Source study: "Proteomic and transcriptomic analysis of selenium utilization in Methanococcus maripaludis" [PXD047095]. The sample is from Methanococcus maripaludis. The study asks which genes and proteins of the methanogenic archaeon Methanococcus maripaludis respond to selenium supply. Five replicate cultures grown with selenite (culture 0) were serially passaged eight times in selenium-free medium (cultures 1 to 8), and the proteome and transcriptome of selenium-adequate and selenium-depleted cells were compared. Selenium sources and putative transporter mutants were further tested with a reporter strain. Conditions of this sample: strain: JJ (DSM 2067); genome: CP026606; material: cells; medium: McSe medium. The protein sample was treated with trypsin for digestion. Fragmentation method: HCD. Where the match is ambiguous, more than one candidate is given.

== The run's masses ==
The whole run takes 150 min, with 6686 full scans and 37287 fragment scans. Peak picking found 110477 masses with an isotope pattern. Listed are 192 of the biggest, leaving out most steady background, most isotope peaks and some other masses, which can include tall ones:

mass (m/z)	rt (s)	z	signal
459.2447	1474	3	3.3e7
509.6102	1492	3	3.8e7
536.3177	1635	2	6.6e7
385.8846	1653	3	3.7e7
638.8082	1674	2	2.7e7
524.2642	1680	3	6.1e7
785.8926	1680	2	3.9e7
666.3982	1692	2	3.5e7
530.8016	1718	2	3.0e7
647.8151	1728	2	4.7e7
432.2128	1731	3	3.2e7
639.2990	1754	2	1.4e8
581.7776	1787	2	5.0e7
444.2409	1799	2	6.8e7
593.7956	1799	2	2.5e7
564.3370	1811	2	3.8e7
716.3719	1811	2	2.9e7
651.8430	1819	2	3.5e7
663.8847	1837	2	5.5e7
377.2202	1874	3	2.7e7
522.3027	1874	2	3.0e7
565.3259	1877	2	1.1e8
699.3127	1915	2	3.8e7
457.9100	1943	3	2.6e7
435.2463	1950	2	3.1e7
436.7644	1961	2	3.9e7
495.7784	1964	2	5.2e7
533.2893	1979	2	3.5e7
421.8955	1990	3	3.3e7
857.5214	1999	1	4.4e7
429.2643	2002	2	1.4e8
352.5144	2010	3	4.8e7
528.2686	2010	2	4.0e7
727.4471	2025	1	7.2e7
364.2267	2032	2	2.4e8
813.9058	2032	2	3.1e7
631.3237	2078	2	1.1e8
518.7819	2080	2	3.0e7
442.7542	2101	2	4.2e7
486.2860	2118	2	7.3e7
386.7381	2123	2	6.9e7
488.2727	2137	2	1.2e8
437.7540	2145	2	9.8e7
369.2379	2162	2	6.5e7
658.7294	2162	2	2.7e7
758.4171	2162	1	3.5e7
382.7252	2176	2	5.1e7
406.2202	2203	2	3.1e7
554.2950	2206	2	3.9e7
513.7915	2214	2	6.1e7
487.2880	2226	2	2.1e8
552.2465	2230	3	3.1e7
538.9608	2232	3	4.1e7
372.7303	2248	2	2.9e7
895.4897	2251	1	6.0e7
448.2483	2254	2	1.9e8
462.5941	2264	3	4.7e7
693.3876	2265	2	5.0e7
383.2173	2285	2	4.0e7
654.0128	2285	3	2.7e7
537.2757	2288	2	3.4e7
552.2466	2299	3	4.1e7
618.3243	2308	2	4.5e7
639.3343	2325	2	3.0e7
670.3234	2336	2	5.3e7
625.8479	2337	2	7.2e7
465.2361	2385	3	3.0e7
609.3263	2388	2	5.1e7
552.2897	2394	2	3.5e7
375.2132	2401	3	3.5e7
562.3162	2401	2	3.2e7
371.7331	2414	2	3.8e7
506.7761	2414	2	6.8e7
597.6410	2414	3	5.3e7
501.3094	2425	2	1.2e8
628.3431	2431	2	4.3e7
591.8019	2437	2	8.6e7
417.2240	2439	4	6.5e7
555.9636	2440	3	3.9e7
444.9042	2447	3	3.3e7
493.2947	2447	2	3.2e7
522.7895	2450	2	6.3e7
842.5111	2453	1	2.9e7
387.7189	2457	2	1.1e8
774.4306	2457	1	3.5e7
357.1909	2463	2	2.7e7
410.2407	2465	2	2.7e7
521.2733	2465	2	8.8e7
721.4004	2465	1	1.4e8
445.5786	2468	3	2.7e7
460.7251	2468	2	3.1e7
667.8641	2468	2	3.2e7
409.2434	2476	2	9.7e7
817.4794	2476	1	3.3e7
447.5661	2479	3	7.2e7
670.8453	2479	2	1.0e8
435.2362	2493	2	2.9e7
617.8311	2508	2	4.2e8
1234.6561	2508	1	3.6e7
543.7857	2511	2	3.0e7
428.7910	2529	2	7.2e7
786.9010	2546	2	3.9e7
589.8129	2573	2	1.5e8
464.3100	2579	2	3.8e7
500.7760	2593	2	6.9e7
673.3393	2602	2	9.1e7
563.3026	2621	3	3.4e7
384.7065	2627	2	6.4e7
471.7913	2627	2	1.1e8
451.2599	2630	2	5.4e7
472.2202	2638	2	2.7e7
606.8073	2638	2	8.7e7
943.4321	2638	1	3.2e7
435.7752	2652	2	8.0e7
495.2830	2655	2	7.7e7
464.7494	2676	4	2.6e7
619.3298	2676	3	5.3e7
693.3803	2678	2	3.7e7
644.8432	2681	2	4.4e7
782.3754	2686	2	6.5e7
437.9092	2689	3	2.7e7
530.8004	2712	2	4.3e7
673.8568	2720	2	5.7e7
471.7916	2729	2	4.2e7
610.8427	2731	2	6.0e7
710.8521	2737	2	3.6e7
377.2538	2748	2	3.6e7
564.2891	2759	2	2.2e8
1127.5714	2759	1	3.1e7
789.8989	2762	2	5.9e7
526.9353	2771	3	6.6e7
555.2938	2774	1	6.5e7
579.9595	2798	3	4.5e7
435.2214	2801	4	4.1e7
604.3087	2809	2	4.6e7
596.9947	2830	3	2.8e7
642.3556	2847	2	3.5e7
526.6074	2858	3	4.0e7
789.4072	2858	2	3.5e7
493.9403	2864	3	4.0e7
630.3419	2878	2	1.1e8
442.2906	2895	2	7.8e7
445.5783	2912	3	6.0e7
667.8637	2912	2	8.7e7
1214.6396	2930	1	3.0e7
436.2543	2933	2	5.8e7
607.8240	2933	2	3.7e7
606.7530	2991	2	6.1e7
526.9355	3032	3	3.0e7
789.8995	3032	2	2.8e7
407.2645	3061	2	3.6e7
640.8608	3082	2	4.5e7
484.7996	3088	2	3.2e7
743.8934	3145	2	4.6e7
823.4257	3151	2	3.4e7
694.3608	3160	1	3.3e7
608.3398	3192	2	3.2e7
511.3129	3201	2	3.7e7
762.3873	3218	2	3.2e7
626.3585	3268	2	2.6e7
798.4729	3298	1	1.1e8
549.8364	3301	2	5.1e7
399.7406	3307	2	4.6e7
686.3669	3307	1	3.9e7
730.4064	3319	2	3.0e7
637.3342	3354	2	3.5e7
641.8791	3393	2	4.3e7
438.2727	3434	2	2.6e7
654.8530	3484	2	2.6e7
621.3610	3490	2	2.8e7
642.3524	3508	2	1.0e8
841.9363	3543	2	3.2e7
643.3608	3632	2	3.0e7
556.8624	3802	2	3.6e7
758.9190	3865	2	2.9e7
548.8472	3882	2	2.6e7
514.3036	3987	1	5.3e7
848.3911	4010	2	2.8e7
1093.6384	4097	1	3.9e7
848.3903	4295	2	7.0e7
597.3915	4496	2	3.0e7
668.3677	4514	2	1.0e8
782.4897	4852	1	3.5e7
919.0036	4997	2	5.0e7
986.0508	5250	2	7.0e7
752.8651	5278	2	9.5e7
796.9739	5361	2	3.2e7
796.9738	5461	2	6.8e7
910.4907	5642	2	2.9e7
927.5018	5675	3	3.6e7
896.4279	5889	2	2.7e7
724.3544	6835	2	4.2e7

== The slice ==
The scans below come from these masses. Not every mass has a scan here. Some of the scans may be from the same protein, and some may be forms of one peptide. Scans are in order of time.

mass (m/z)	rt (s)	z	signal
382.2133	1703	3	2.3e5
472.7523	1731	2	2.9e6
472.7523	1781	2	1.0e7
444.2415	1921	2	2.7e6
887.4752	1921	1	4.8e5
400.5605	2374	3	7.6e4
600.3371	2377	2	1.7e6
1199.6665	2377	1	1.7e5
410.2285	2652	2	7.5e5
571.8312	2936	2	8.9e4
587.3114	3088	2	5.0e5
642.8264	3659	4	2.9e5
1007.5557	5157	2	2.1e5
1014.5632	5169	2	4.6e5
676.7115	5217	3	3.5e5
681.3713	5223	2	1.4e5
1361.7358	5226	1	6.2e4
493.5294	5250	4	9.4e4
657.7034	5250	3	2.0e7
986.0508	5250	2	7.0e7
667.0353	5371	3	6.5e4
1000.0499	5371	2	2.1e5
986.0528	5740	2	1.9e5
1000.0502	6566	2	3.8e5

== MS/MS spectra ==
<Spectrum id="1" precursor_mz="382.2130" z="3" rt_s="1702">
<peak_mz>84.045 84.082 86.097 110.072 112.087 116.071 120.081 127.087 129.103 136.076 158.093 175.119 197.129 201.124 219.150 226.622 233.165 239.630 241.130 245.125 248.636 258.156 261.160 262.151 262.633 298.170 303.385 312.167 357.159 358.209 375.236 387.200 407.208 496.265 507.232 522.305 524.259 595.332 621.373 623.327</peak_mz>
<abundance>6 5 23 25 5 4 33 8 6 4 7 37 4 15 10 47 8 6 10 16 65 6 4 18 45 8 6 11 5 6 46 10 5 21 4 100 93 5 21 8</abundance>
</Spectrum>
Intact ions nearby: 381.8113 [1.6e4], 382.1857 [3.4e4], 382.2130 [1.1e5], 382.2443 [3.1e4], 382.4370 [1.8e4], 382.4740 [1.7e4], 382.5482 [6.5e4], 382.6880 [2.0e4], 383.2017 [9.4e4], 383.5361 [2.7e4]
Best hit: TREHVFLSR - almost certain
Peak identities:
- 84.045: immonium E-H2O
- 86.097: immonium L/I
- 110.072: immonium H
- 112.087: immonium R-NH3
- 120.081: immonium F
- 158.093: y1-NH3
- 175.119: y1
- 201.124: int(LS)
- 233.165: int(FL-CO)
- 241.130: b2-NH3
- 245.125: y2-NH3
- 258.156: b2
- 261.160: int(FL)
- 262.151: y2
- 262.633: b4++
- 312.167: b5++
- 358.209: y3-NH3
- 375.236: y3
- 387.200: b3
- 496.265: a4
- 507.232: b4-NH3
- 522.305: y4
- 524.259: b4
- 595.332: a5
- 621.373: y5
- 623.327: b5

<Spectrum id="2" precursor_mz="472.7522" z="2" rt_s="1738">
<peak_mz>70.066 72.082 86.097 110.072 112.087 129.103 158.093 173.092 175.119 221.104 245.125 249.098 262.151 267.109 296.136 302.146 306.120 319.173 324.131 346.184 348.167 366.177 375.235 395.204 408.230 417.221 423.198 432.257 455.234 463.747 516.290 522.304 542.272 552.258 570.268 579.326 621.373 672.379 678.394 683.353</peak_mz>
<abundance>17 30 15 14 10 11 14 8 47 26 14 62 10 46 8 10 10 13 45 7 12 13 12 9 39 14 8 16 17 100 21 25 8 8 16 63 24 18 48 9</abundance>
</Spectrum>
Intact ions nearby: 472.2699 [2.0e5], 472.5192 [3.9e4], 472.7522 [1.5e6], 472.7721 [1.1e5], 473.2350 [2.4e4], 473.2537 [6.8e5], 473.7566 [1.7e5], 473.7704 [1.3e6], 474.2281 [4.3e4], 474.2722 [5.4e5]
Best hit: unassigned

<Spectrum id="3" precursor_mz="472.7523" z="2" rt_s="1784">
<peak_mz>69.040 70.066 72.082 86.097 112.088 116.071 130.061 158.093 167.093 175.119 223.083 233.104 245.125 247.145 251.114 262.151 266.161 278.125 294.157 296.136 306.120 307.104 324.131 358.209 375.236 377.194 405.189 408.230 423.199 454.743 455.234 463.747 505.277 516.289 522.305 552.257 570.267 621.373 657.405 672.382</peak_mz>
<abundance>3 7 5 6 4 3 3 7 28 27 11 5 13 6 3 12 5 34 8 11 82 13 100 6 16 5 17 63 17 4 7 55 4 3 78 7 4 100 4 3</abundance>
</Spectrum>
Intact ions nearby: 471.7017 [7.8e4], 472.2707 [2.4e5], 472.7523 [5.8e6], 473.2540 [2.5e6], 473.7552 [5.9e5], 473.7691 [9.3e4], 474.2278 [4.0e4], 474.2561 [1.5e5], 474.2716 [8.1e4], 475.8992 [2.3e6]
Relative to scan 1, the neutral mass is about 200.13 Da lighter. Recurring here: that scan's y1, y2, y3, y4 and y5. Shifted by that mass: scan 1's b4 to 324.131 (b2 here), b5 to 423.199 (b3 here).
Best hit: EH(+57.02)VFLSR - more likely than not
Peak identities:
- 72.082: immonium V
- 86.097: immonium L/I
- 112.088: immonium R-NH3
- 158.093: y1-NH3
- 175.119: y1
- 245.125: y2-NH3
- 247.145: int(VF)
- 262.151: y2
- 266.161: int(H(+57.02)V-CO)
- 294.157: int(H(+57.02)V)
- 296.136: a2
- 306.120: b2-H2O
- 324.131: b2
- 358.209: y3-NH3
- 375.236: y3
- 405.189: b3-H2O
- 408.230: y6++
- 423.199: b3
- 463.747: precursor-H2O++
- 505.277: y4-NH3
- 522.305: y4
- 552.257: b4-H2O
- 570.267: b4
- 621.373: y5

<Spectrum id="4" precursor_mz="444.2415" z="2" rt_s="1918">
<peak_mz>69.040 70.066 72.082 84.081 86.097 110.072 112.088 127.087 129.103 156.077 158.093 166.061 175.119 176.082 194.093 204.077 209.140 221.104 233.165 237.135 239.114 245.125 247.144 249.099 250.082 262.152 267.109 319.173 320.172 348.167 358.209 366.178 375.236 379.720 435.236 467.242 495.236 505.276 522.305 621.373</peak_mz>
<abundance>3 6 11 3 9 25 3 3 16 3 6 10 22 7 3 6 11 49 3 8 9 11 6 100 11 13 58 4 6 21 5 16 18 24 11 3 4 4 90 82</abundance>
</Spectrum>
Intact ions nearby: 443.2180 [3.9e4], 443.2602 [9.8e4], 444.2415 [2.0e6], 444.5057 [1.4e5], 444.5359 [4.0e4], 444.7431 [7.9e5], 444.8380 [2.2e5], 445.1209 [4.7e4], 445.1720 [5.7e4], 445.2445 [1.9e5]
Against scan 1, the neutral mass is about 257.15 Da lighter. Shared peaks include scan 1's y1, y2, y3, y4 and y5. Shifted by that mass: scan 1's b4 to 267.109 (b2 here), b5 to 366.178 (b3 here).
Best hit: EHVFLSR - almost certain
Peak identities:
- 72.082: immonium V
- 86.097: immonium L/I
- 110.072: immonium H
- 112.088: immonium R-NH3
- 158.093: y1-NH3
- 175.119: y1
- 209.140: int(HV-CO)
- 237.135: int(HV)
- 239.114: a2
- 245.125: y2-NH3
- 247.144: int(VF)
- 249.099: b2-H2O
- 262.152: y2
- 267.109: b2
- 348.167: b3-H2O
- 358.209: y3-NH3
- 366.178: b3
- 375.236: y3
- 379.720: y6++
- 435.236: precursor-H2O++
- 495.236: b4-H2O
- 505.276: y4-NH3
- 522.305: y4
- 621.373: y5

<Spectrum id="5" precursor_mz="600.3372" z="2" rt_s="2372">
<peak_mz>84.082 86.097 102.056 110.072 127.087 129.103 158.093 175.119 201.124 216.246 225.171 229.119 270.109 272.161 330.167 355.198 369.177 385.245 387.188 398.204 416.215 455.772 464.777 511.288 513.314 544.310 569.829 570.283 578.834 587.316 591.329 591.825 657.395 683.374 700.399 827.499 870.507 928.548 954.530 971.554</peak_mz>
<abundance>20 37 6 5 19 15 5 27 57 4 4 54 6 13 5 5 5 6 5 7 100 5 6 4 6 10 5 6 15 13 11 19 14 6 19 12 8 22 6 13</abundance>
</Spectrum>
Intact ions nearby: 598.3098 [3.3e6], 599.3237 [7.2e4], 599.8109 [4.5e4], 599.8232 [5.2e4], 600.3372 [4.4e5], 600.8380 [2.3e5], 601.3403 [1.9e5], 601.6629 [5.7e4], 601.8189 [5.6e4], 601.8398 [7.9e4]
Best hit: VETGIIK(+43.01)PGDK - highly likely
Peak identities:
- 84.082: immonium K-NH3
- 86.097: immonium L/I
- 102.056: immonium E
- 129.103: y1-H2O
- 201.124: a2
- 229.119: b2
- 270.109: int(PGD)
- 272.161: int(TGI)
- 330.167: b3
- 369.177: b4-H2O
- 385.245: int(TGII)
- 387.188: b4
- 398.204: y4-H2O
- 416.215: y4
- 570.283: y5-NH3
- 587.316: y5
- 591.329: precursor-H2O++
- 591.825: precursor-NH3++
- 683.374: y6-NH3
- 700.399: y6
- 870.507: y8
- 954.530: y9-NH3
- 971.554: y9

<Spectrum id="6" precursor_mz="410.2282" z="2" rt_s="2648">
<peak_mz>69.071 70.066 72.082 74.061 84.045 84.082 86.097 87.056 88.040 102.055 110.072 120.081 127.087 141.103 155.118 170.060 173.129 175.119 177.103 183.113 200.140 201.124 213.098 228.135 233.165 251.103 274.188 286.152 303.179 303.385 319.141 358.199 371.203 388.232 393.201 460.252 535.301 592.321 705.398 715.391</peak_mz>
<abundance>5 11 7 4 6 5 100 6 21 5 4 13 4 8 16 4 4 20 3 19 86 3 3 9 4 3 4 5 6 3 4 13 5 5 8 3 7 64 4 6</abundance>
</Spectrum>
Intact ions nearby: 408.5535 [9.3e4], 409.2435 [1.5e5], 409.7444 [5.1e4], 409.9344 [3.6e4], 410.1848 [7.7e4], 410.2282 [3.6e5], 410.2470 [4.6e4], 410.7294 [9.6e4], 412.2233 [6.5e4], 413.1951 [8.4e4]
Best hit: NIGFNVR - almost certain
Peak identities:
- 72.082: immonium V
- 86.097: immonium L/I
- 87.056: a1
- 120.081: immonium F
- 175.119: y1
- 200.140: a2
- 228.135: b2
- 274.188: y2
- 319.141: int(GFN)
- 371.203: y3-NH3
- 388.232: y3
- 535.301: y4
- 592.321: y5

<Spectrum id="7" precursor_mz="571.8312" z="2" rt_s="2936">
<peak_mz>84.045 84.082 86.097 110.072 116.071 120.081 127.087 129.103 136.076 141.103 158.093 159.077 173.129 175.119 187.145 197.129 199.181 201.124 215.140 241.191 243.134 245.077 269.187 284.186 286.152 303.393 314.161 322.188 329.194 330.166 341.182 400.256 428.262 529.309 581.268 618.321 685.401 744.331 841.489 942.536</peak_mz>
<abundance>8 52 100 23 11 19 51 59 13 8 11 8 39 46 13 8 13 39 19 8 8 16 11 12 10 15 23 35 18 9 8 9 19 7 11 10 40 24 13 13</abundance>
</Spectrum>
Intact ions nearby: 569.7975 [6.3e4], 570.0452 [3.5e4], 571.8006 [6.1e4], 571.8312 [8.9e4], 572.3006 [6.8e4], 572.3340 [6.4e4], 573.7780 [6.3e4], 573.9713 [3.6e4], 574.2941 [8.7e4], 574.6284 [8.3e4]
Best hit: SITGVGTVPVGR - highly likely
Peak identities:
- 86.097: immonium L/I
- 158.093: y1-NH3
- 173.129: a2
- 175.119: y1
- 201.124: b2
- 341.182: b4-H2O
- 428.262: y4
- 685.401: y7
- 841.489: y9
- 942.536: y10

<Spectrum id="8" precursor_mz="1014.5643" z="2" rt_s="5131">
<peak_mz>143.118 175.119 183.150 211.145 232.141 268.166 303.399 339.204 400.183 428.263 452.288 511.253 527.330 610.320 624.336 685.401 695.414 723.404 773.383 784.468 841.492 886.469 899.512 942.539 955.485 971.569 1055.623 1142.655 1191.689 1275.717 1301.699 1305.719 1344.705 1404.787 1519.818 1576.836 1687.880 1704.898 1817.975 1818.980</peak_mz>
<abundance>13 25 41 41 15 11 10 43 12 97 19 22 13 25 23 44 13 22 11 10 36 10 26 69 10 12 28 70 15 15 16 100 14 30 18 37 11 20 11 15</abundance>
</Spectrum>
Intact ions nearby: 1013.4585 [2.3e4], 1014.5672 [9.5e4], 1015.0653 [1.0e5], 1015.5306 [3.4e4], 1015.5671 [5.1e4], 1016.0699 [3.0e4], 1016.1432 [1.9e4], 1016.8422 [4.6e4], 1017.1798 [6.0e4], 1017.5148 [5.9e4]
Best hit: unknown

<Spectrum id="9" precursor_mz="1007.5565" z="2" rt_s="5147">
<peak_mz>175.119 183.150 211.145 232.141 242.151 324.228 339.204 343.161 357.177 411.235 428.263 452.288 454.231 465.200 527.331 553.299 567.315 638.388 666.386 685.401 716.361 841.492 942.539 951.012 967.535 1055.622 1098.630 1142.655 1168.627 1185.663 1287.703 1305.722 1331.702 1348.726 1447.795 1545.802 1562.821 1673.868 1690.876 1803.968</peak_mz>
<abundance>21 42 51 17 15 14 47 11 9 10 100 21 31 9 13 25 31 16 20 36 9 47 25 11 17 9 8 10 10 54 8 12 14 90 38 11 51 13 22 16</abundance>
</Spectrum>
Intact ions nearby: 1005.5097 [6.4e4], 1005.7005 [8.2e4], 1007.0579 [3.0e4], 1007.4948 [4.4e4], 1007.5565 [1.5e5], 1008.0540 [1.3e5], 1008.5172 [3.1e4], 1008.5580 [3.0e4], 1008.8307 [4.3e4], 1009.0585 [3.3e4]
Best hit: unassigned

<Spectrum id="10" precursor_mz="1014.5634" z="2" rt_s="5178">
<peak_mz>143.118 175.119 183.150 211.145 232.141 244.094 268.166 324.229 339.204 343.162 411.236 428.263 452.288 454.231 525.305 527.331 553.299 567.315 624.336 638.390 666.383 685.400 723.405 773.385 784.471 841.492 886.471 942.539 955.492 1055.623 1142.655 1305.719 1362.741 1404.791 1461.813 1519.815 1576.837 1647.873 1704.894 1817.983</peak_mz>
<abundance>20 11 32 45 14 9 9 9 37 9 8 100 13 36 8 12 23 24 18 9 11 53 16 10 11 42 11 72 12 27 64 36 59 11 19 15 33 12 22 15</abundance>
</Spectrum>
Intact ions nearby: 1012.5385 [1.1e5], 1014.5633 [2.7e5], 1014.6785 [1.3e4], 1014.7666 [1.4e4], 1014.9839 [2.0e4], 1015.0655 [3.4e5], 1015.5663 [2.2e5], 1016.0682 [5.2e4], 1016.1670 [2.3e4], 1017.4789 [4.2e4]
Against scan 7, this peptide measures about 885.46 Da heavier. The peaks in common include scan 7's y1, y4, y7, y9 and y10.
Best hit: LPIQD(+57.02)VYSITGVGTVPVGR - more likely than not
Peak identities:
- 175.119: y1
- 183.150: a2
- 211.145: b2
- 232.141: y2
- 324.229: b3
- 339.204: int(PIQ)
- 411.236: y4-NH3
- 428.263: y4
- 452.288: b4
- 527.331: y5
- 624.336: b5
- 685.400: y7
- 723.405: b6
- 773.385: int(PIQD(+57.02)VY)
- 784.471: y8
- 841.492: y9
- 886.471: b7
- 942.539: y10
- 955.492: b8-H2O
- 1055.623: y11
- 1142.655: y12
- 1305.719: y13
- 1404.791: y14
- 1576.837: y15
- 1704.894: y16
- 1817.983: y17

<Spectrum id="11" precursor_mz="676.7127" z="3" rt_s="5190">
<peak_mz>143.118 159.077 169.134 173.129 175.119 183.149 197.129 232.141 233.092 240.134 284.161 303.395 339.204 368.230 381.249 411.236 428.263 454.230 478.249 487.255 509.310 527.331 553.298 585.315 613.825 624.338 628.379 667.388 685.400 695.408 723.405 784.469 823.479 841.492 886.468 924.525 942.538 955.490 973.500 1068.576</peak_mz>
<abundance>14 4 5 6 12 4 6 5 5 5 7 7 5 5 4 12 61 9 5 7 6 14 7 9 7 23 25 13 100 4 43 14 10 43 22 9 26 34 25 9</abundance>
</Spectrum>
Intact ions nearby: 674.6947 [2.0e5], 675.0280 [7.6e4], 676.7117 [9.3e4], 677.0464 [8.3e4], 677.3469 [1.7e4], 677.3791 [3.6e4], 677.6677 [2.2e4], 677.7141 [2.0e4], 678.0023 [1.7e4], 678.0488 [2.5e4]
Compared with scan 7, the neutral mass is about 885.47 Da heavier. Shared peaks include scan 7's y1, y4, y7, y9 and y10.
Best hit: (+57.02)-LPIQDVYSITGVGTVPVGR - more likely than not
Peak identities:
- 143.118: a1
- 159.077: int(TG)
- 169.134: int(VP-CO)
- 175.119: y1
- 197.129: int(VP)
- 232.141: y2
- 339.204: int(PIQ)
- 381.249: b3
- 411.236: y4-NH3
- 428.263: y4
- 454.230: int(PIQD)
- 509.310: b4
- 527.331: y5
- 553.298: int(PIQDV)
- 624.338: b5
- 628.379: y6
- 667.388: y7-H2O
- 685.400: y7
- 695.408: a6
- 723.405: b6
- 784.469: y8
- 823.479: y9-H2O
- 841.492: y9
- 886.468: b7
- 924.525: y10-H2O
- 942.538: y10
- 955.490: b8-H2O
- 973.500: b8
- 1068.576: b9-H2O

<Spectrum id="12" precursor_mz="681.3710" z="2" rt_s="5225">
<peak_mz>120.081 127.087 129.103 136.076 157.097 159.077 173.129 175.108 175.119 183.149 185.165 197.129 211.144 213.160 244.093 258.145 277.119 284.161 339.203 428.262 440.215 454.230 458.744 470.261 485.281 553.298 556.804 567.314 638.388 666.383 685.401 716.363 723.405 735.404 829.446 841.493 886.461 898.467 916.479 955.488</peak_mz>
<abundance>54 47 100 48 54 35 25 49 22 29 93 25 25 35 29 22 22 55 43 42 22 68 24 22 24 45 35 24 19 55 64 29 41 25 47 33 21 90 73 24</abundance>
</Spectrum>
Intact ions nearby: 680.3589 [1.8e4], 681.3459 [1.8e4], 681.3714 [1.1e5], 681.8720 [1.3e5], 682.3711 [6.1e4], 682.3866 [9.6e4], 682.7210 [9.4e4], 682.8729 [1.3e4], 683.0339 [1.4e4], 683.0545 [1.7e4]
Best hit: LPIQDVYSITGVG - almost certain
Peak identities:
- 136.076: immonium Y
- 157.097: y2-H2O
- 175.108: y2
- 183.149: a2
- 211.144: b2
- 258.145: int(TGV)
- 339.203: int(PIQ)
- 454.230: int(PIQD)
- 553.298: int(PIQDV)
- 567.314: b5
- 638.388: a6
- 666.383: b6
- 716.363: int(PIQDVY)
- 829.446: b7
- 898.467: b8-H2O
- 916.479: b8

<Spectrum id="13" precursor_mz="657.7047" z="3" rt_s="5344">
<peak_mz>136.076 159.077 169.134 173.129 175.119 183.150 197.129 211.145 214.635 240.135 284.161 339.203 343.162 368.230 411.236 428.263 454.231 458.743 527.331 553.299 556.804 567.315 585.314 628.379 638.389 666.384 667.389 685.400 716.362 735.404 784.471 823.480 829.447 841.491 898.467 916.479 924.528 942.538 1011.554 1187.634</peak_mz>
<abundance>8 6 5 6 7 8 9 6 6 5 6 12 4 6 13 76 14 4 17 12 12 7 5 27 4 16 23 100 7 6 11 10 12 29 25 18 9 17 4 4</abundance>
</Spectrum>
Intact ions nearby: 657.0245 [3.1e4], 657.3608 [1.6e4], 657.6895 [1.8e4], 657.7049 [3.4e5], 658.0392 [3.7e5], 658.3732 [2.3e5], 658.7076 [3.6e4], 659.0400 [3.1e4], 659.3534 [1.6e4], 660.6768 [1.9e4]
Against scan 12, the neutral mass is about 609.36 Da heavier. Recurring here: that scan's b2, b5, b6, b7 and b8. Moved by the same mass: that scan's y2 to 784.471 (y8 here).
Best hit: LPIQDVYSITGVGTVPVGR - almost certain
Peak identities:
- 136.076: immonium Y
- 159.077: int(TG)
- 169.134: int(VP-CO)
- 175.119: y1
- 183.150: a2
- 197.129: int(VP)
- 211.145: b2
- 214.635: y4++
- 339.203: int(PIQ)
- 343.162: int(QDV)
- 411.236: y4-NH3
- 428.263: y4
- 454.231: int(PIQD)
- 527.331: y5
- 553.299: int(PIQDV)
- 567.315: b5
- 628.379: y6
- 638.389: a6
- 666.384: b6
- 667.389: y7-H2O
- 685.400: y7
- 716.362: int(PIQDVY)
- 784.471: y8
- 823.480: y9-H2O
- 829.447: b7
- 841.491: y9
- 898.467: b8-H2O
- 916.479: b8
- 924.528: y10-H2O
- 942.538: y10
- 1011.554: b9-H2O
- 1187.634: b11

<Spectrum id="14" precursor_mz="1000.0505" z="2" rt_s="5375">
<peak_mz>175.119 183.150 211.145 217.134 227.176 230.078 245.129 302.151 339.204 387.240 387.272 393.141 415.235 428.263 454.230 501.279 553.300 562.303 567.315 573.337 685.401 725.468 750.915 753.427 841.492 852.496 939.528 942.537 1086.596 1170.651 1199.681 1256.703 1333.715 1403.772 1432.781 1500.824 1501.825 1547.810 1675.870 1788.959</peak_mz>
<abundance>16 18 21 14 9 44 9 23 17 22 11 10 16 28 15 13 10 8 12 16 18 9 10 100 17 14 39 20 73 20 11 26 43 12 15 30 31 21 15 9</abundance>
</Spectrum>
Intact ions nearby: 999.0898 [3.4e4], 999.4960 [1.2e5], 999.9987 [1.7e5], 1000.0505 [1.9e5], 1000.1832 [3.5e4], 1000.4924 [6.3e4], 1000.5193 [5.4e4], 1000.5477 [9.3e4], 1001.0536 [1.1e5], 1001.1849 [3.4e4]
Relative to scan 13, this peptide measures about 27.99 Da heavier. Recurring here: that scan's b2, b5, y1, y4, y7, y9 and y10.
Best hit: LPIQDVYS(+27.99)ITGVGTVPVGR - highly likely
Peak identities:
- 175.119: y1
- 183.150: a2
- 211.145: b2
- 339.204: int(PIQ)
- 428.263: y4
- 454.230: int(PIQD)
- 553.300: int(PIQDV)
- 567.315: b5
- 685.401: y7
- 841.492: y9
- 942.537: y10
- 1170.651: y12
- 1333.715: y13
- 1432.781: y14
- 1547.810: y15
- 1675.870: y16
- 1788.959: y17

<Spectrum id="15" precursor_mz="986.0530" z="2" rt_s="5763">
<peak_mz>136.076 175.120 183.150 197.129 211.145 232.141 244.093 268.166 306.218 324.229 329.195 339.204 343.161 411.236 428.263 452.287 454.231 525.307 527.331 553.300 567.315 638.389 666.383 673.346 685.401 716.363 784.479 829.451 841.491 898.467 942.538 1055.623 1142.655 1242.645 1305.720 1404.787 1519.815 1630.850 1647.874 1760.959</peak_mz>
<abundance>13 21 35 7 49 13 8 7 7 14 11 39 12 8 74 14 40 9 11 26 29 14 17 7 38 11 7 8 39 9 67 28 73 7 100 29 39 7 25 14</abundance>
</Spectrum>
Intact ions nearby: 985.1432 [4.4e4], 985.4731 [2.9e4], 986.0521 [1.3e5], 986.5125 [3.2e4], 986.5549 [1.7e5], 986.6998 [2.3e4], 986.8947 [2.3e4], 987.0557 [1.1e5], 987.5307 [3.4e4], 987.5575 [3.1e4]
Same neutral mass as scan 13, in a different charge state, but 7 min later. Shared peaks include that scan's b6, b7, y1, y4, y5, y7, y9 and y10.
Best hit: LPIQDVYSITGVGTVPVGR - almost certain
Peak identities:
- 136.076: immonium Y
- 175.120: y1
- 183.150: a2
- 197.129: int(VP)
- 211.145: b2
- 232.141: y2
- 244.093: int(QD)
- 306.218: b3-H2O
- 324.229: b3
- 339.204: int(PIQ)
- 343.161: int(QDV)
- 411.236: y4-NH3
- 428.263: y4
- 452.287: b4
- 454.231: int(PIQD)
- 527.331: y5
- 553.300: int(PIQDV)
- 567.315: b5
- 638.389: a6
- 666.383: b6
- 685.401: y7
- 716.363: int(PIQDVY)
- 829.451: b7
- 841.491: y9
- 898.467: b8-H2O
- 942.538: y10
- 1055.623: y11
- 1142.655: y12
- 1305.720: y13
- 1404.787: y14
- 1519.815: y15
- 1630.850: y16-NH3
- 1647.874: y16
- 1760.959: y17

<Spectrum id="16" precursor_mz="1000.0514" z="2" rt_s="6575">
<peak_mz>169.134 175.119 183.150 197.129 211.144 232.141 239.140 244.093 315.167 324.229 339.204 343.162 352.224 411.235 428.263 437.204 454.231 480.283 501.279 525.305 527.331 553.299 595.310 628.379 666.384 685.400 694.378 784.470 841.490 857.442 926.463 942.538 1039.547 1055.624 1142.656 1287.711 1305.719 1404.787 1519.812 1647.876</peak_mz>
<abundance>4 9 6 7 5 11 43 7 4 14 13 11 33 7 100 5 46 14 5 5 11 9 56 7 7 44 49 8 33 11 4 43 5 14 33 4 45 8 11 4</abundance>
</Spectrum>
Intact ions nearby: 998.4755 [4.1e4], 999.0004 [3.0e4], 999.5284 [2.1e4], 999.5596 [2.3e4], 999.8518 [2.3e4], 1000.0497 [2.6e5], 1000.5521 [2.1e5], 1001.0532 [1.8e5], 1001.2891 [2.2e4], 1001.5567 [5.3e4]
Same precursor as scan 14, but 20 min later. A modification may sit on another residue here, which would move the fragments between the two sites. Recurring here: scan 14's y1, y4, y7, y9 and y10.
Best hit: (+27.99)-LPIQDVYSITGVGTVPVGR - highly likely
Peak identities:
- 169.134: int(VP-CO)
- 175.119: y1
- 197.129: int(VP)
- 211.144: a2
- 232.141: y2
- 239.140: b2
- 244.093: int(QD)
- 315.167: int(TGVG)
- 324.229: a3
- 339.204: int(PIQ)
- 343.162: int(QDV)
- 352.224: b3
- 411.235: y4-NH3
- 428.263: y4
- 454.231: int(PIQD)
- 480.283: b4
- 527.331: y5
- 553.299: int(PIQDV)
- 595.310: b5
- 628.379: y6
- 666.384: a6
- 685.400: y7
- 694.378: b6
- 784.470: y8
- 841.490: y9
- 857.442: b7
- 926.463: b8-H2O
- 942.538: y10
- 1039.547: b9-H2O
- 1055.624: y11
- 1142.656: y12
- 1287.711: y13-H2O
- 1305.719: y13
- 1404.787: y14
- 1519.812: y15
- 1647.876: y16

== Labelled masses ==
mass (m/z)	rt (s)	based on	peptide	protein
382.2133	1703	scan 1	TREHVFLSR	tuf
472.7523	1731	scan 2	unknown	-
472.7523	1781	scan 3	EH(+57.02)VFLSR (uncertain)	tuf, if the peptide is right
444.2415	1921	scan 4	EHVFLSR	tuf
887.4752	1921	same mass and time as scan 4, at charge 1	EHVFLSR	tuf
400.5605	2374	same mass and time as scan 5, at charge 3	VETGIIK(+43.01)PGDK	tuf
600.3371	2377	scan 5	VETGIIK(+43.01)PGDK	tuf
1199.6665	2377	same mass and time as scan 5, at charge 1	VETGIIK(+43.01)PGDK	tuf
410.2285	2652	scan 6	NIGFNVR	tuf
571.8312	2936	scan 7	SITGVGTVPVGR	tuf
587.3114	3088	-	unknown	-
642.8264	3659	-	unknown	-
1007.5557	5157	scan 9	unknown	-
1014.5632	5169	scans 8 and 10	LPIQD(+57.02)VYSITGVGTVPVGR (uncertain)	tuf, if the peptide is right
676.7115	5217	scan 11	(+57.02)-LPIQDVYSITGVGTVPVGR (uncertain)	tuf, if the peptide is right
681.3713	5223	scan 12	LPIQDVYSITGVG	tuf
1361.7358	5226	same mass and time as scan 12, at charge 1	LPIQDVYSITGVG	tuf
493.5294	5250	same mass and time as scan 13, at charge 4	LPIQDVYSITGVGTVPVGR	tuf
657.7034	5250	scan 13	LPIQDVYSITGVGTVPVGR	tuf
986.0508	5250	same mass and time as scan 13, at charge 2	LPIQDVYSITGVGTVPVGR	tuf
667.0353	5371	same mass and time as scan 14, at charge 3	LPIQDVYS(+27.99)ITGVGTVPVGR	tuf
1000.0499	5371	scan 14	LPIQDVYS(+27.99)ITGVGTVPVGR	tuf
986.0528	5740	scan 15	LPIQDVYSITGVGTVPVGR	tuf
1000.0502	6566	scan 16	(+27.99)-LPIQDVYSITGVGTVPVGR	tuf

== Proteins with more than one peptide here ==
- Scans 1, 4, 5, 6, 7, 12, 13, 14, 15 and 16: 7 peptides of Elongation factor 1-alpha (tuf, Q6LXI1). These scans cover residues 129-137, 231-260 and 290-296 of its 428 residues. Scans 3, 10 and 11 may belong here too.